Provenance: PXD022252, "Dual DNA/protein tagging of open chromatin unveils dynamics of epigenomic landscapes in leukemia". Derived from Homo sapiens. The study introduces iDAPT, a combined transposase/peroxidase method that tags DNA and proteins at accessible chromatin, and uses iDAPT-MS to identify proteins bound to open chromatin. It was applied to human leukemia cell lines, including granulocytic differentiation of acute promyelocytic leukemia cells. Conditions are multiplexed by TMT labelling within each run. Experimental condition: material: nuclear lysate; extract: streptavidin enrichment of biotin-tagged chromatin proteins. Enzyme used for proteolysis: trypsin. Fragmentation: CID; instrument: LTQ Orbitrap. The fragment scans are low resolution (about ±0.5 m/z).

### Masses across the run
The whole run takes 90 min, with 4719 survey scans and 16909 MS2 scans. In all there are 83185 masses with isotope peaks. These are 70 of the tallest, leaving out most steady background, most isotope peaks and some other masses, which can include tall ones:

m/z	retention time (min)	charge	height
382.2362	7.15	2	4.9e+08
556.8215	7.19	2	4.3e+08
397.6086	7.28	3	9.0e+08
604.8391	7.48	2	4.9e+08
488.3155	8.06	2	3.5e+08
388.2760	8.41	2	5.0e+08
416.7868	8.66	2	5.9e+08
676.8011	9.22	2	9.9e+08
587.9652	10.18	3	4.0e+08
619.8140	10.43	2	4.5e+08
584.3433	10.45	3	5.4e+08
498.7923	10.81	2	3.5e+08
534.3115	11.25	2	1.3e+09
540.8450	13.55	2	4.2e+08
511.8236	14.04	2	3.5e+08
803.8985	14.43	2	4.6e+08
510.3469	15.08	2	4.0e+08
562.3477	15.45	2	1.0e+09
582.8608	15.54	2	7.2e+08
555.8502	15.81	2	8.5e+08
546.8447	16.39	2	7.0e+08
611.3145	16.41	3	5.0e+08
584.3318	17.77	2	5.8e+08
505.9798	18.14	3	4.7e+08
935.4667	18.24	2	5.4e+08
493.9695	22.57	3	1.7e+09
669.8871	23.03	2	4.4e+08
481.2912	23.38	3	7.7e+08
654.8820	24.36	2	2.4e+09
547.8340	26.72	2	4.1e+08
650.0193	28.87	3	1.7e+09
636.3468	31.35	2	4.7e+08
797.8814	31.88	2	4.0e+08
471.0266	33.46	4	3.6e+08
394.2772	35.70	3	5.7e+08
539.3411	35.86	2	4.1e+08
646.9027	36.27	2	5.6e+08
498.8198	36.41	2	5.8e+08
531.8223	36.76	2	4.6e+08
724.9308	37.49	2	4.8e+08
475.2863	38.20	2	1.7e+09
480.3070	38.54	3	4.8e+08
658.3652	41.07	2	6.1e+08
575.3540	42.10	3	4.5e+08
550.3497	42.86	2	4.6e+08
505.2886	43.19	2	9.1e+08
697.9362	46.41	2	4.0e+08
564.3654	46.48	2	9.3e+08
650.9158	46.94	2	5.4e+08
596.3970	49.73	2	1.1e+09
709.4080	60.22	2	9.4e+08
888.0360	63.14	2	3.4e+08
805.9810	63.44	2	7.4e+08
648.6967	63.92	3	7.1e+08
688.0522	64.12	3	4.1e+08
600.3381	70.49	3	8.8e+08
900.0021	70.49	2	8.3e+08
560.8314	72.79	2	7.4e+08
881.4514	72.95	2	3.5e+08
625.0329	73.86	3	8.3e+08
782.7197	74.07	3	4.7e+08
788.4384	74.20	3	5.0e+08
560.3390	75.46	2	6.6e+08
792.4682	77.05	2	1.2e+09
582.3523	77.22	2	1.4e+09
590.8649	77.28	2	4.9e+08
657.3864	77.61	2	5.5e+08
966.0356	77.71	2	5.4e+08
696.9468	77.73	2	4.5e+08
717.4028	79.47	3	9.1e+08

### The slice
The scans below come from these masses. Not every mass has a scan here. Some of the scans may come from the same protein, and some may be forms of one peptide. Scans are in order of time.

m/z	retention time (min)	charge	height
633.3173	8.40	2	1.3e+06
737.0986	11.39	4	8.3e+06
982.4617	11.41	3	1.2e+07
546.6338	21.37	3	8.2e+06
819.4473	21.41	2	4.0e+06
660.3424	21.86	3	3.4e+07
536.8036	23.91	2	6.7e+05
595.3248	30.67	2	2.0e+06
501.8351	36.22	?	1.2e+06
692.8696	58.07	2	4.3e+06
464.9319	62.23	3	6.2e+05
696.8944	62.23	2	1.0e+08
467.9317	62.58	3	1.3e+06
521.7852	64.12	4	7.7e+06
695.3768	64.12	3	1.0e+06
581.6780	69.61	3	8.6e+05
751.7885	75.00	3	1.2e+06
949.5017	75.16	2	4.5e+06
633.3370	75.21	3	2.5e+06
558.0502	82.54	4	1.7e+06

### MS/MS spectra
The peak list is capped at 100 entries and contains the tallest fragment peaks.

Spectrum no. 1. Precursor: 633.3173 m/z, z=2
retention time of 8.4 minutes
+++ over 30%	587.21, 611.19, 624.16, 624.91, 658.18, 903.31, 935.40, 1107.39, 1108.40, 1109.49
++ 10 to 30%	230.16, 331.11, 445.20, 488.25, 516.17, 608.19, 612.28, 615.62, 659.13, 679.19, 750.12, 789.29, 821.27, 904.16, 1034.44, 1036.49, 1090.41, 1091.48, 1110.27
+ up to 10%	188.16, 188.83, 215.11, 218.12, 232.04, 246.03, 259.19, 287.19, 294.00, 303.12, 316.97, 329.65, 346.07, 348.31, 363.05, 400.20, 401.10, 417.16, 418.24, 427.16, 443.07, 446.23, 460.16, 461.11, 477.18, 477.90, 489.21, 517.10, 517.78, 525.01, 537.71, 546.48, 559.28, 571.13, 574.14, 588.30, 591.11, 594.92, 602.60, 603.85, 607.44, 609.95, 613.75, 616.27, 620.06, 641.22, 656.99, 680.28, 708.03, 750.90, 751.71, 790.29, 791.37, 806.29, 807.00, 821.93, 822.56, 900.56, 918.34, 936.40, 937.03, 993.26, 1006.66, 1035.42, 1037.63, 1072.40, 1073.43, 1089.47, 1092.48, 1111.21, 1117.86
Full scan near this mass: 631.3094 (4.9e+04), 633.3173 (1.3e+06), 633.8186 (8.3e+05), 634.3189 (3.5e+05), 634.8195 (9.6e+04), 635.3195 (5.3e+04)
Leading candidate: [TMT6plex]-TNAAAMNMGR
Match confidence: secure
From: La-related protein 4 (LARP4, Q71RC2)
Annotation:
* 232.04 = y2
* 303.12 = a1
* 331.11 = b1
* 346.07 = y3-NH3
* 363.05 = y3
* 417.16 = a2
* 427.16 = b2-H2O
* 445.20 = b2
* 446.23 = b2+i
* 460.16 = y4-NH3
* 461.11 = y4-NH3+i
* 477.18 = y4
* 488.25 = a3
* 516.17 = b3
* 517.10 = b3+i
* 559.28 = a4
* 587.21 = b4
* 588.30 = b4+i
* 591.11 = y5-NH3
* 608.19 = y5
* 624.16 = parent-H2O(2+)
* 641.22 = b5-NH3
* 658.18 = b5
* 659.13 = b5+i
* 679.19 = y6
* 680.28 = y6+i
* 750.12 = y7
* 789.29 = b6
* 790.29 = b6+i
* 821.27 = y8
* 903.31 = b7
* 904.16 = b7+i
* 918.34 = y9-NH3
* 935.40 = y9
* 936.40 = y9+i
* 1034.44 = b8
* 1035.42 = b8+i
* 1073.43 = b9-H2O
* 1091.48 = b9
* 1092.48 = b9+i

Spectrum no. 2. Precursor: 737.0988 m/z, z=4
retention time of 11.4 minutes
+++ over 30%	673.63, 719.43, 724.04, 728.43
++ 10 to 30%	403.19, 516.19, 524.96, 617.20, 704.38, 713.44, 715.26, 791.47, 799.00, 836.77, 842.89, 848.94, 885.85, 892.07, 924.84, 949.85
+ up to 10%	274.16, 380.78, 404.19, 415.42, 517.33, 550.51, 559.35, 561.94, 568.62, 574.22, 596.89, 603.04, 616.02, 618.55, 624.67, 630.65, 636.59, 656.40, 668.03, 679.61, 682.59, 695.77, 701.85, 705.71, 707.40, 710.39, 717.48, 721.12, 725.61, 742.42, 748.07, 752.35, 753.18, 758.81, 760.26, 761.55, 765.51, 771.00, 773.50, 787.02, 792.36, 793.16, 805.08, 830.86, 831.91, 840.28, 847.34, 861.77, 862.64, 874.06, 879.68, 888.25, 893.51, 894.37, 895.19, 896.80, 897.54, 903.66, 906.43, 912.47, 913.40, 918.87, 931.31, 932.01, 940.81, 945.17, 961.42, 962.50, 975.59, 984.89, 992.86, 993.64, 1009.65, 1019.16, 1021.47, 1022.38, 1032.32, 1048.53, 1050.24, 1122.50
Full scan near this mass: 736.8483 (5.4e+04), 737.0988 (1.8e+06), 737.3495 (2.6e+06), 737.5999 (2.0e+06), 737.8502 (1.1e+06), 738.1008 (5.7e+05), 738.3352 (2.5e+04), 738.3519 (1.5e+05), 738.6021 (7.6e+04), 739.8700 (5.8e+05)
Leading candidate: [TMT6plex]-NETVSSNSSNNTGNSTTETSSTLEVR
Match confidence: secure
From: Spermatid perinuclear RNA-binding protein (STRBP, Q96SI9)
Annotation:
* 274.16 = y2
* 403.19 = y3
* 404.19 = y3+i
* 516.19 = y4
* 517.33 = y4+i
* 524.96 = b8(2+)
* 574.22 = b3
* 617.20 = y5
* 704.38 = y6
* 760.26 = b5
* 791.47 = y7
* 792.36 = y7+i
* 847.34 = b6
* 848.94 = y16(2+)
* 949.85 = y18(2+)
* 961.42 = b7
* 962.50 = b7+i
* 1021.47 = y9
* 1022.38 = y9+i
* 1048.53 = b8
* 1122.50 = y10

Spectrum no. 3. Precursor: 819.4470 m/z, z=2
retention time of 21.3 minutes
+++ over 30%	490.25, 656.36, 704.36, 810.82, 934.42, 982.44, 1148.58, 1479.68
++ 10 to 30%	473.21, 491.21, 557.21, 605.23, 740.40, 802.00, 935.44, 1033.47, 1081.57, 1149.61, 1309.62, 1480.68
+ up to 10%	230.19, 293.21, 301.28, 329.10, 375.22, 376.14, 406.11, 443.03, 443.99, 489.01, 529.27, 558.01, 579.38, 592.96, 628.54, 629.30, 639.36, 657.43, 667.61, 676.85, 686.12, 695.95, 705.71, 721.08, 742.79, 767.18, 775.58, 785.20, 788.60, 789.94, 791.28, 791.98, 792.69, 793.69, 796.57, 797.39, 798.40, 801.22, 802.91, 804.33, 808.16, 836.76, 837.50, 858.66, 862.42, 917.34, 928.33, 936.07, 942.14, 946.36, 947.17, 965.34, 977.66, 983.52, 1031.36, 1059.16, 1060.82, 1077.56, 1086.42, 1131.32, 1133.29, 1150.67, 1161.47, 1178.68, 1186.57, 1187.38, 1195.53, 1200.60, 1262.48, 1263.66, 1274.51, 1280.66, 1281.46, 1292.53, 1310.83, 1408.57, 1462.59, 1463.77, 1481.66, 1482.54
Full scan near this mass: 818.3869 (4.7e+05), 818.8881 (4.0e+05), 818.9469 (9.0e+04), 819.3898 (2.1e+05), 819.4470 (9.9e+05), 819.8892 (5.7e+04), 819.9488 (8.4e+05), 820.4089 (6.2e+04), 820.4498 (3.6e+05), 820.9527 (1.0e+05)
Leading candidate: [TMT6plex]-VNNVYDVDNK[TMT6plex]
Match confidence: secure
From: Ribosome quality control complex subunit NEMF (NEMF, O60524)
Annotation:
* 301.28 = a1
* 329.10 = b1
* 376.14 = y1
* 473.21 = y2-NH3
* 490.25 = y2
* 491.21 = y2+i
* 529.27 = a3
* 557.21 = b3
* 605.23 = y3
* 639.36 = b4-NH3
* 656.36 = b4
* 657.43 = b4+i
* 704.36 = y4
* 810.82 = parent-H2O(2+)
* 917.34 = b6-NH3
* 934.42 = b6
* 935.44 = b6+i
* 965.34 = y6-NH3
* 982.44 = y6
* 983.52 = y6+i
* 1033.47 = b7
* 1081.57 = y7
* 1148.58 = b8
* 1149.61 = b8+i
* 1195.53 = y8
* 1262.48 = b9
* 1263.66 = b9+i
* 1292.53 = y9-NH3
* 1309.62 = y9

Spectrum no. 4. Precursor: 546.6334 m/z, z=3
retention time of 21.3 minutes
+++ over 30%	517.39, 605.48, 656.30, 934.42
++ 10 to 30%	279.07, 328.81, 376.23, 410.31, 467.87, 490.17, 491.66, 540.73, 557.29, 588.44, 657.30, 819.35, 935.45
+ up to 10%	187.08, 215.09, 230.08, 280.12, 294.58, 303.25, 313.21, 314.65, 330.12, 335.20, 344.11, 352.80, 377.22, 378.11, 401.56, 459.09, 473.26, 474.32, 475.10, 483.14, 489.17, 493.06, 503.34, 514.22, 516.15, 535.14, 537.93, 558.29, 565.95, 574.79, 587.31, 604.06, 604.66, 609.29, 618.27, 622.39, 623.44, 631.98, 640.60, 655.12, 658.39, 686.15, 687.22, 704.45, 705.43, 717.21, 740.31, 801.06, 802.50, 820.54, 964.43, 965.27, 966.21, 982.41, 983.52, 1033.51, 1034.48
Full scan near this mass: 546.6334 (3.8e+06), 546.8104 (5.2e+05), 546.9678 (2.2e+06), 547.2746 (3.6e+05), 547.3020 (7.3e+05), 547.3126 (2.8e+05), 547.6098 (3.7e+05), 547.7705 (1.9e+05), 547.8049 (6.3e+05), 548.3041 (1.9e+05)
Same neutral mass as scan 3, at another charge and at about the same time. The peaks in common include that scan's b4, b6, b7, y1, y2, y3, y4 and y6.
Leading candidate: [TMT6plex]-VNNVYDVDNK[TMT6plex]
Match confidence: secure
From: Ribosome quality control complex subunit NEMF (NEMF, O60524)
Annotation:
* 279.07 = b3(2+)
* 303.25 = y3(2+)
* 328.81 = b4(2+)
* 352.80 = y4(2+)
* 376.23 = y1
* 377.22 = y1+i
* 410.31 = y5(2+) or b5(2+)
* 467.87 = b6(2+)
* 473.26 = y2-NH3
* 474.32 = y2-NH3+i
* 490.17 = y2
* 491.66 = y6(2+)
* 517.39 = b7(2+)
* 540.73 = parent-H2O(3+)
* 557.29 = b3
* 558.29 = b3+i
* 574.79 = b8(2+)
* 587.31 = y3-H2O
* 605.48 = y3
* 656.30 = b4
* 657.30 = b4+i
* 704.45 = y4
* 705.43 = y4+i
* 819.35 = y5 or b5
* 934.42 = b6
* 935.45 = b6+i
* 982.41 = y6
* 983.52 = y6+i
* 1033.51 = b7
* 1034.48 = b7+i

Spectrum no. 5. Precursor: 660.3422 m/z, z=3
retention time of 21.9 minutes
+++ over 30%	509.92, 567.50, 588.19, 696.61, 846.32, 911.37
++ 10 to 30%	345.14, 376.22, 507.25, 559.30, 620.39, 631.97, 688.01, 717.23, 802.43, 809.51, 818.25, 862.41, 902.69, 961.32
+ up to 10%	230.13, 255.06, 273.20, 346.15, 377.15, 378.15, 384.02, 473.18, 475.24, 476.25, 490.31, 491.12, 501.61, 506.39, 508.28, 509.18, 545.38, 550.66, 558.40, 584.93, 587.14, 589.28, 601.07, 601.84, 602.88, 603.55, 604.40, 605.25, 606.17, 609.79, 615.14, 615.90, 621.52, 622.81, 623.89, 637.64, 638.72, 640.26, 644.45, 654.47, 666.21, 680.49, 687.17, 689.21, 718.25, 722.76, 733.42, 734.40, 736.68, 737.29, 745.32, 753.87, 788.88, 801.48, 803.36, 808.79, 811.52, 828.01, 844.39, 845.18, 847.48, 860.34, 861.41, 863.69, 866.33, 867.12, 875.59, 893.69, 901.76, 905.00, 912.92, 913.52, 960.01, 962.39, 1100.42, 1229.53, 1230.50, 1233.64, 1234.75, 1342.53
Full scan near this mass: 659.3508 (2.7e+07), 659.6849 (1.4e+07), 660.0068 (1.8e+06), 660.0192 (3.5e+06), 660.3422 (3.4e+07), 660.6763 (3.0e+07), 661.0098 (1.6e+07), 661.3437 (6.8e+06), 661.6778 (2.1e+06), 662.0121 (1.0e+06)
Leading candidate: [TMT6plex]-DQDEEDRELIMK[TMT6plex]
Match confidence: secure
From: Ribosome quality control complex subunit NEMF (NEMF, O60524)
Annotation:
* 345.14 = b1
* 376.22 = y1
* 377.15 = y1+i
* 473.18 = b2
* 507.25 = y2
* 508.28 = y2+i
* 509.92 = y6(2+)
* 559.30 = b7(2+)
* 567.50 = y7(2+)
* 588.19 = b3
* 589.28 = b3+i
* 620.39 = y3
* 621.52 = y3+i
* 622.81 = y8-H2O(2+)
* 623.89 = b8(2+)
* 631.97 = y8(2+)
* 680.49 = b9(2+)
* 696.61 = y9(2+)
* 717.23 = b4
* 718.25 = b4+i
* 733.42 = y4
* 734.40 = y4+i
* 753.87 = y10(2+)
* 802.43 = b11(2+)
* 818.25 = y11(2+) or a5
* 844.39 = y5-H2O
* 846.32 = b5
* 847.48 = b5+i
* 862.41 = y5
* 961.32 = b6
* 962.39 = b6+i

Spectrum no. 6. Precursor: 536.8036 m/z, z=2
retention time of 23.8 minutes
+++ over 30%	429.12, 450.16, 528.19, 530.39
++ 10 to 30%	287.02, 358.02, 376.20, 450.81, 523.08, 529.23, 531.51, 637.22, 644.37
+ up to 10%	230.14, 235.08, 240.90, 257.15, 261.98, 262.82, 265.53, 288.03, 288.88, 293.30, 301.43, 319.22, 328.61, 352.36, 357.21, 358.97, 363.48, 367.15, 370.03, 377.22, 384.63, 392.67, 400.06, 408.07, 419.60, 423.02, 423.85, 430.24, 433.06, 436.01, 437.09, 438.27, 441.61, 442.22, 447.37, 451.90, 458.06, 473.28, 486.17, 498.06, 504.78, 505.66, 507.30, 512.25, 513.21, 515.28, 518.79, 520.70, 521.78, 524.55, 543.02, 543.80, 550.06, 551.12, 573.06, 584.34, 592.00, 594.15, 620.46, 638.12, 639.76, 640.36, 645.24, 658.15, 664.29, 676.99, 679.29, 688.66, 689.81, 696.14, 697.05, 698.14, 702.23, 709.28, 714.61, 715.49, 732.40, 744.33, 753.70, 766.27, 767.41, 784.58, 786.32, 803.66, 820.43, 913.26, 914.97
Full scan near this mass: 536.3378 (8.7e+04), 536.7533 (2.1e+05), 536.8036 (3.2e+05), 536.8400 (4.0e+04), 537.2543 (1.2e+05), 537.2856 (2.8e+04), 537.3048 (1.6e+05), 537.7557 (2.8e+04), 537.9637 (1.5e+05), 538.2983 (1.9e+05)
Leading candidate: [Acetyl]-MLAANPGK[TMT6plex]
Match confidence: probable
From: RISC-loading complex subunit TARBP2 (TARBP2, Q15633)
Annotation:
* 287.02 = b2
* 358.02 = b3
* 358.97 = b3+i
* 376.20 = y1
* 377.22 = y1+i
* 429.12 = b4
* 430.24 = b4+i
* 450.16 = y7(2+)
* 528.19 = parent-H2O(2+)
* 530.39 = y3
* 531.51 = y3+i
* 640.36 = b6
* 644.37 = y4
* 645.24 = y4+i
* 715.49 = y5

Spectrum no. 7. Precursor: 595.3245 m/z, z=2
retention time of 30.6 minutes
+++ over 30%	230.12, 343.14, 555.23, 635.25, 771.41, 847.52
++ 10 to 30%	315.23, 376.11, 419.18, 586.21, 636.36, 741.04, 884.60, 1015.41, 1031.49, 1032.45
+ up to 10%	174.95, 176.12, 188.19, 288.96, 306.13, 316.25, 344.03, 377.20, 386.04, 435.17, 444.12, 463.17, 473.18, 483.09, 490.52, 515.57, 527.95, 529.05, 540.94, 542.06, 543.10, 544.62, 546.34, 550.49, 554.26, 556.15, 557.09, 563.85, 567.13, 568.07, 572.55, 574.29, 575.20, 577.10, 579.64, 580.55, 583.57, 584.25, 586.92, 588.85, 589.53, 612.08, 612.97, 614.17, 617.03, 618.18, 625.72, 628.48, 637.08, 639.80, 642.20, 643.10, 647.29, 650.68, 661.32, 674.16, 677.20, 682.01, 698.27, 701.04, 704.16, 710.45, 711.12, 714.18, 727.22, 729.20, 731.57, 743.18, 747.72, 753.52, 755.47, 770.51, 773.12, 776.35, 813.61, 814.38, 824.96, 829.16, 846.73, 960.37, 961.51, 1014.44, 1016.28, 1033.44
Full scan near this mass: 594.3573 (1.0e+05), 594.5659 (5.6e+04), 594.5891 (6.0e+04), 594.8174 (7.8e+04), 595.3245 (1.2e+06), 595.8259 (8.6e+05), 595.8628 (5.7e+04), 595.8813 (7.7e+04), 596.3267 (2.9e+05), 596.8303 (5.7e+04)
Leading candidate: [TMT6plex]-LPDSELMR
Match confidence: secure
From: Protrudin (ZFYVE27, Q5T4F4)
Annotation:
* 174.95 = y1
* 315.23 = a1
* 343.14 = b1
* 376.11 = y6(2+)
* 419.18 = y3
* 555.23 = b3
* 556.15 = b3+i
* 586.21 = parent-H2O(2+)
* 635.25 = y5
* 636.36 = y5+i
* 642.20 = b4
* 771.41 = b5
* 847.52 = y7
* 884.60 = b6
* 1015.41 = b7
* 1016.28 = b7+i

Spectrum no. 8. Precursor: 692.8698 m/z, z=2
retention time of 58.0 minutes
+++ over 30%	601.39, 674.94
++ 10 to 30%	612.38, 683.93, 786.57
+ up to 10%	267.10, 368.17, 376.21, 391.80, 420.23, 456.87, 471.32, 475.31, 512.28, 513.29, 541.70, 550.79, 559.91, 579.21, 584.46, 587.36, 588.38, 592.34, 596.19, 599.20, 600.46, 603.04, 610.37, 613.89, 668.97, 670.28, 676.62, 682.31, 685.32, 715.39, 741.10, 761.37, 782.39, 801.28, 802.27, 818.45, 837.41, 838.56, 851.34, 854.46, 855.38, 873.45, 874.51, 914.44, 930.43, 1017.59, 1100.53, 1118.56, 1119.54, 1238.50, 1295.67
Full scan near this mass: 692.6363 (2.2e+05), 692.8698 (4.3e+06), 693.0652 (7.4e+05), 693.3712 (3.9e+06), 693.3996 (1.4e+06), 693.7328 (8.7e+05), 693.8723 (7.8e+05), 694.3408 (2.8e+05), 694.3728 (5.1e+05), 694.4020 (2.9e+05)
Leading candidate: [TMT6plex]-QILMASGSTTF
Match confidence: secure
From: Pre-mRNA-processing-splicing factor 8 (PRPF8, Q6P2Q9)
Annotation:
* 267.10 = y2
* 368.17 = y3
* 512.28 = y5
* 584.46 = b3
* 599.20 = y6
* 670.28 = y7
* 683.93 = parent-H2O(2+)
* 715.39 = b4
* 786.57 = b5
* 801.28 = y8
* 802.27 = y8+i
* 873.45 = b6
* 874.51 = b6+i
* 1017.59 = b8
* 1118.56 = b9
* 1119.54 = b9+i

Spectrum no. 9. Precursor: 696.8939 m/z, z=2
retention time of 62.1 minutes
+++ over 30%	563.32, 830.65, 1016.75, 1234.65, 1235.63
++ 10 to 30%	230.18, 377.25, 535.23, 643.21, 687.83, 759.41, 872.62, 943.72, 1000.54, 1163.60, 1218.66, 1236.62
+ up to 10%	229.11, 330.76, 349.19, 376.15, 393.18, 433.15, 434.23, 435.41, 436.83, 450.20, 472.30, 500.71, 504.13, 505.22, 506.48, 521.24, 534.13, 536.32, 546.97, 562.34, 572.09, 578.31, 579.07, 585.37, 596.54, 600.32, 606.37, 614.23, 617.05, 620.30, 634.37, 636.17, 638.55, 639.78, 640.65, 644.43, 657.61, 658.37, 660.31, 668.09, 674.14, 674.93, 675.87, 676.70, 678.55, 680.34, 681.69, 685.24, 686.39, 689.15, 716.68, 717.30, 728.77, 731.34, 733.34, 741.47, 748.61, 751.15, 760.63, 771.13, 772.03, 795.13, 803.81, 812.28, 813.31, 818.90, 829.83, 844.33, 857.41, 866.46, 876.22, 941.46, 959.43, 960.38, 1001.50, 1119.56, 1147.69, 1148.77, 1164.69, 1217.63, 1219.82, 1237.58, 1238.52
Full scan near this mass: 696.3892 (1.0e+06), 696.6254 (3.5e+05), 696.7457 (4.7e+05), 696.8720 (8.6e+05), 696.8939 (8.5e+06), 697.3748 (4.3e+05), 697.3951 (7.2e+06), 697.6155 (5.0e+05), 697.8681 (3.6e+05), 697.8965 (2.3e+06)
Leading candidate: [TMT6plex]-FGEPVLAGFAR
Match confidence: secure
From: Phosphoribosylformylglycinamidine synthase (PFAS, O15067)
Annotation:
* 229.11 = y2-NH3
* 349.19 = a1
* 376.15 = y3-NH3
* 377.25 = b1
* 433.15 = y4-NH3
* 434.23 = b2
* 435.41 = b2+i
* 450.20 = y4
* 521.24 = y5
* 535.23 = a3
* 563.32 = b3
* 634.37 = y6
* 660.31 = b4
* 687.83 = parent-H2O(2+)
* 759.41 = b5
* 830.65 = y8
* 872.62 = b6
* 943.72 = b7
* 1000.54 = b8
* 1001.50 = b8+i
* 1016.75 = y10
* 1147.69 = b9
* 1148.77 = b9+i
* 1218.66 = b10
* 1219.82 = b10+i

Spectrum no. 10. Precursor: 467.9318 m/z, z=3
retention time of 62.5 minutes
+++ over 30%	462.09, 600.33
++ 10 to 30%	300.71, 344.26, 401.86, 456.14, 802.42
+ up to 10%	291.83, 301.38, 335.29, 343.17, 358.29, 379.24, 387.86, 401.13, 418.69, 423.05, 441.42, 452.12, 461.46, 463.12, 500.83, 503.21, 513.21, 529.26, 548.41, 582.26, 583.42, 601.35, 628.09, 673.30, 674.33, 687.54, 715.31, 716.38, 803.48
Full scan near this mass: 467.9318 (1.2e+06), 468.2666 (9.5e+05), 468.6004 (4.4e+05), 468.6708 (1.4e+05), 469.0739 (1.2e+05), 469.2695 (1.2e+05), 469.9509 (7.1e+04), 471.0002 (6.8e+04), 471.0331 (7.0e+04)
Leading candidate: [TMT6plex]-LWWSPTINR
Match confidence: secure
From: Pre-mRNA-processing-splicing factor 8 (PRPF8, Q6P2Q9)
Annotation:
* 300.71 = y5(2+)
* 343.17 = b1
* 344.26 = y6(2+)
* 401.86 = b4(2+)
* 462.09 = parent-H2O(3+)
* 500.83 = b6(2+)
* 503.21 = y4
* 529.26 = b2
* 582.26 = y5-H2O
* 583.42 = y5-H2O+i
* 600.33 = y5
* 601.35 = y5+i
* 715.31 = b3
* 716.38 = b3+i
* 802.42 = b4
* 803.48 = b4+i

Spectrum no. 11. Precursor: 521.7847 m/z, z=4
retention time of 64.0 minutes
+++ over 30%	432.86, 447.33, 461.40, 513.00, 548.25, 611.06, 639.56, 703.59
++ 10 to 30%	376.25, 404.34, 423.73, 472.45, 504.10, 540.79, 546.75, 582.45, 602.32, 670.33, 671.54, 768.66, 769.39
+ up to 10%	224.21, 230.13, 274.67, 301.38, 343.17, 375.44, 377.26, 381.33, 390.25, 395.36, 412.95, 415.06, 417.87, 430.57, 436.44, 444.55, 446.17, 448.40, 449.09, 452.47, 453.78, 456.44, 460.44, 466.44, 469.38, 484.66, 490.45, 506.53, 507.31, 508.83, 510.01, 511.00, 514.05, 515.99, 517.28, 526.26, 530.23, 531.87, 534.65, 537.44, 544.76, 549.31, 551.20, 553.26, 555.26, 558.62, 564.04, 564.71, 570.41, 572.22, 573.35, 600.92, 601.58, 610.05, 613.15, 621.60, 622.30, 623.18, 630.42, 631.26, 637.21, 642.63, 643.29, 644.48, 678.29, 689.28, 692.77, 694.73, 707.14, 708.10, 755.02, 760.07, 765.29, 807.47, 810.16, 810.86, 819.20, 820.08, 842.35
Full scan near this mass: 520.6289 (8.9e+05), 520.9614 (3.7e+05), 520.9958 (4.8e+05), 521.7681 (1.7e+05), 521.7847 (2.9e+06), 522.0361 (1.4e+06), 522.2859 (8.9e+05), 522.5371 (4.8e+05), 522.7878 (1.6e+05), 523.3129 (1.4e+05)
Leading candidate: [TMT6plex]-LIVDHNIADYMTAK[TMT6plex] plus a sodium ion in place of a proton (+21.982 Da), site not determined
Match confidence: probable
From: Pre-mRNA-processing-splicing factor 8 (PRPF8, Q6P2Q9)
Annotation:
* 376.25 = y1
* 377.26 = y1+i
* 404.34 = b5(2+)
* 447.33 = y2
* 448.40 = y2+i
* 461.40 = b6(2+)
* 472.45 = y10(3+)
* 548.25 = y3
* 549.31 = y3+i
* 555.26 = b3
* 582.45 = y8(2+)
* 621.60 = b9(2+)
* 639.56 = y9(2+)
* 670.33 = b4
* 703.59 = b10(2+)
* 768.66 = b11(2+)

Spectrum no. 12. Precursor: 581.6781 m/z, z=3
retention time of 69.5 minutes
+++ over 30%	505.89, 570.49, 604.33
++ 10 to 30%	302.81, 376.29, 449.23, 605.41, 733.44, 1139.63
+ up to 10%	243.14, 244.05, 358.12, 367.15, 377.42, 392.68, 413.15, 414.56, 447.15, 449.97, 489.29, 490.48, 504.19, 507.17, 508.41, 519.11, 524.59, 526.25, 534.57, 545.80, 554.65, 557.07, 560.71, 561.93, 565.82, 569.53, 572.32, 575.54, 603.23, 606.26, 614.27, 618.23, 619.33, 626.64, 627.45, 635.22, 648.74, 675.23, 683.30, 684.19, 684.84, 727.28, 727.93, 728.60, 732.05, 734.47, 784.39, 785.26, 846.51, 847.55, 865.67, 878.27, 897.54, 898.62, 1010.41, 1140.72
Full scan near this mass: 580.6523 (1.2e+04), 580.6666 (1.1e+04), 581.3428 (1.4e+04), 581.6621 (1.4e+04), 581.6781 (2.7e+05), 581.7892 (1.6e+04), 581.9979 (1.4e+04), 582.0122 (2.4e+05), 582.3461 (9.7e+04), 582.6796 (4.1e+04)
Leading candidate: [TMT6plex]-NNGVIGLLEPMK[TMT6plex]
Match confidence: secure
From: Regulator of chromosome condensation (RCC1, P18754)
Annotation:
* 302.81 = y3(2+)
* 367.15 = y4(2+)
* 376.29 = y1
* 377.42 = y1+i
* 392.68 = b6(2+)
* 449.23 = b7(2+)
* 505.89 = b8(2+)
* 507.17 = y2
* 570.49 = b9(2+)
* 604.33 = y3
* 605.41 = y3+i
* 614.27 = b4
* 727.28 = b5
* 733.44 = y4
* 734.47 = y4+i
* 784.39 = b6
* 785.26 = b6+i
* 846.51 = y5
* 847.55 = y5+i
* 897.54 = b7
* 898.62 = b7+i
* 1010.41 = b8
* 1139.63 = b9
* 1140.72 = b9+i

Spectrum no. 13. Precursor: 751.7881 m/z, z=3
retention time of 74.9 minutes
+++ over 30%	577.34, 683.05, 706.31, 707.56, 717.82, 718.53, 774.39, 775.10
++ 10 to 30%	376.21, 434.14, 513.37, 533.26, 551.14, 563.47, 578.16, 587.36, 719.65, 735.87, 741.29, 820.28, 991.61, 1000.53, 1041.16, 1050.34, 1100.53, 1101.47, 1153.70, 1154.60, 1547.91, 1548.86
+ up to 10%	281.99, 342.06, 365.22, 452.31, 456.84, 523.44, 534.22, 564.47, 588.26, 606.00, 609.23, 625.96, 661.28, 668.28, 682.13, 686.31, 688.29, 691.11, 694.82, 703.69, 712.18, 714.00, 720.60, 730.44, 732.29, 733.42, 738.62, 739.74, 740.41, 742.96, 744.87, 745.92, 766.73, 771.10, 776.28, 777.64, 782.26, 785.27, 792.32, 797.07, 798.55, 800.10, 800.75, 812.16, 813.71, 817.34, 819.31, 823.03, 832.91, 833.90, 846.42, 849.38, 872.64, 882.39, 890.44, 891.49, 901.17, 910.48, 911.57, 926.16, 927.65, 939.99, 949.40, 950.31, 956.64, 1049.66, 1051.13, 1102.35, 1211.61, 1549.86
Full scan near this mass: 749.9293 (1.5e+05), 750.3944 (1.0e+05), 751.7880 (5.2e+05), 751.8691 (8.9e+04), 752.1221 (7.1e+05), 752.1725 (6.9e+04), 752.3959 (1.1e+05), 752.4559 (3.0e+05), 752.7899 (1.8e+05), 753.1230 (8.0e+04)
Leading candidate: [TMT6plex]-K[TMT6plex]PPMLQPLALPPGLSVH
Match confidence: secure
From: Phosphoribosylformylglycinamidine synthase (PFAS, O15067)
Annotation:
* 342.06 = y3
* 513.37 = b5(2+)
* 551.14 = y11(2+)
* 577.34 = b6(2+)
* 587.36 = b1
* 588.26 = b1+i
* 609.23 = y6
* 688.29 = y7-H2O
* 706.31 = y7
* 717.82 = b9(2+)
* 745.92 = parent-H2O(3+)
* 774.39 = b10(2+)
* 819.31 = y8
* 823.03 = b11(2+)
* 890.44 = y9
* 956.64 = b14(2+)
* 1000.53 = b15(2+)
* 1049.66 = b16(2+)
* 1100.53 = y11
* 1101.47 = y11+i
* 1153.70 = b6
* 1154.60 = b6+i
* 1211.61 = y12-NH3
* 1547.91 = b10

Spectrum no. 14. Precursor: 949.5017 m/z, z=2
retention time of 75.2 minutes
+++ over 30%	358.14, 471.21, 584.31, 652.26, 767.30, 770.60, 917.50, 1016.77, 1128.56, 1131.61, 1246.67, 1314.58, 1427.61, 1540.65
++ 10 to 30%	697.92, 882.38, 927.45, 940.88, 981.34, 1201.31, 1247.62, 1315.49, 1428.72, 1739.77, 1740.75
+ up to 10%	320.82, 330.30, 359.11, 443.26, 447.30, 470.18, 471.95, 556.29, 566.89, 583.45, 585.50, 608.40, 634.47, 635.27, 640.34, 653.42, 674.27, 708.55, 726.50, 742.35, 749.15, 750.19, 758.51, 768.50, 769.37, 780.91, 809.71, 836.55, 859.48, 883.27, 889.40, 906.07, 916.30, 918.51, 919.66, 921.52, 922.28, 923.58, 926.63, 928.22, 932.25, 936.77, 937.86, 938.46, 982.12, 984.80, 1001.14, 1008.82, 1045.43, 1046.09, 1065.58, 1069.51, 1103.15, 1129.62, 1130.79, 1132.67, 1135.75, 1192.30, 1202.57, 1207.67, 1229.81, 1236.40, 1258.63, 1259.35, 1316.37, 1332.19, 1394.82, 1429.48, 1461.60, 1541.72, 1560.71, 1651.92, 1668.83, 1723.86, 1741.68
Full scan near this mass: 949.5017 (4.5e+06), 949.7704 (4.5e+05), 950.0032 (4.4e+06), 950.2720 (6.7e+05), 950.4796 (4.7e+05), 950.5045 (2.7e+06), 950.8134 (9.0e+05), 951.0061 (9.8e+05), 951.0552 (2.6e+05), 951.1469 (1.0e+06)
Leading candidate: [TMT6plex]-QIIWFVDDTNVYR
Match confidence: secure
From: Pre-mRNA-processing-splicing factor 8 (PRPF8, Q6P2Q9)
Annotation:
* 330.30 = a1
* 358.14 = b1
* 359.11 = b1+i
* 443.26 = a2
* 471.21 = b2
* 584.31 = b3
* 585.50 = b3+i
* 652.26 = y5
* 653.42 = y5+i
* 742.35 = a4
* 767.30 = y6
* 768.50 = y6+i
* 770.60 = b4 or y12(2+)
* 882.38 = y7
* 883.27 = y7+i
* 889.40 = a5
* 917.50 = b5
* 918.51 = b5+i
* 981.34 = y8
* 1128.56 = y9
* 1129.62 = y9+i
* 1131.61 = b7
* 1132.67 = b7+i
* 1246.67 = b8
* 1247.62 = b8+i
* 1314.58 = y10
* 1315.49 = y10+i
* 1427.61 = y11
* 1428.72 = y11+i
* 1540.65 = y12
* 1541.72 = y12+i
* 1560.71 = b11
* 1723.86 = b12

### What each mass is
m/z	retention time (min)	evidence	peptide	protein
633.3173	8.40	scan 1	[TMT6plex]-TNAAAMNMGR	LARP4
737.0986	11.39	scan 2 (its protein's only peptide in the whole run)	[TMT6plex]-NETVSSNSSNNTGNSTTETSSTLEVR	STRBP (rests on one peptide)
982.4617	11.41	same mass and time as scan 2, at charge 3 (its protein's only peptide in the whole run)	[TMT6plex]-NETVSSNSSNNTGNSTTETSSTLEVR	STRBP (rests on one peptide)
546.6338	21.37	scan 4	[TMT6plex]-VNNVYDVDNK[TMT6plex]	NEMF
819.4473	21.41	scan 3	[TMT6plex]-VNNVYDVDNK[TMT6plex]	NEMF
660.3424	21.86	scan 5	[TMT6plex]-DQDEEDRELIMK[TMT6plex]	NEMF
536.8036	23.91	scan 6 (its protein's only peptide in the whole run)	[Acetyl]-MLAANPGK[TMT6plex]	TARBP2 (rests on one peptide)
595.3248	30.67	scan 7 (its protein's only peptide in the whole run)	[TMT6plex]-LPDSELMR	ZFYVE27 (rests on one peptide)
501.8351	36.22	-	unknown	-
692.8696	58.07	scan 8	[TMT6plex]-QILMASGSTTF	PRPF8
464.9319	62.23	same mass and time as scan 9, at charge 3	[TMT6plex]-FGEPVLAGFAR	PFAS
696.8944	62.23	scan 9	[TMT6plex]-FGEPVLAGFAR	PFAS
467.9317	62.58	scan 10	[TMT6plex]-LWWSPTINR	PRPF8
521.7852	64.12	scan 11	[TMT6plex]-LIVDHNIADYMTAK[TMT6plex], carrying a sodium ion in place of a proton (+21.982 Da) at an undetermined site	PRPF8
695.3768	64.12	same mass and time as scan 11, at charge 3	[TMT6plex]-LIVDHNIADYMTAK[TMT6plex], carrying a sodium ion in place of a proton (+21.982 Da) at an undetermined site	PRPF8
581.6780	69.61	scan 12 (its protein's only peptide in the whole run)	[TMT6plex]-NNGVIGLLEPMK[TMT6plex]	RCC1 (rests on one peptide)
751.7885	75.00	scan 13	[TMT6plex]-K[TMT6plex]PPMLQPLALPPGLSVH	PFAS
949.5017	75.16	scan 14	[TMT6plex]-QIIWFVDDTNVYR	PRPF8
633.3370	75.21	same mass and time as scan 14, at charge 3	[TMT6plex]-QIIWFVDDTNVYR	PRPF8
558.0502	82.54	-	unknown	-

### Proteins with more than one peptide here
- Scans 3, 4 and 5: 2 peptides of Ribosome quality control complex subunit NEMF (NEMF, O60524). These scans cover residues 26-35 and 885-896 of its 1076 residues.
- Scans 8, 10, 11 and 14: 4 peptides of Pre-mRNA-processing-splicing factor 8 (PRPF8, Q6P2Q9). These scans cover residues 999-1012, 1246-1256, 1536-1544 and 1775-1787 of its 2335 residues.
- Scans 9 and 13: 2 peptides of Phosphoribosylformylglycinamidine synthase (PFAS, O15067). These scans cover residues 396-406 and 646-662 of its 1338 residues.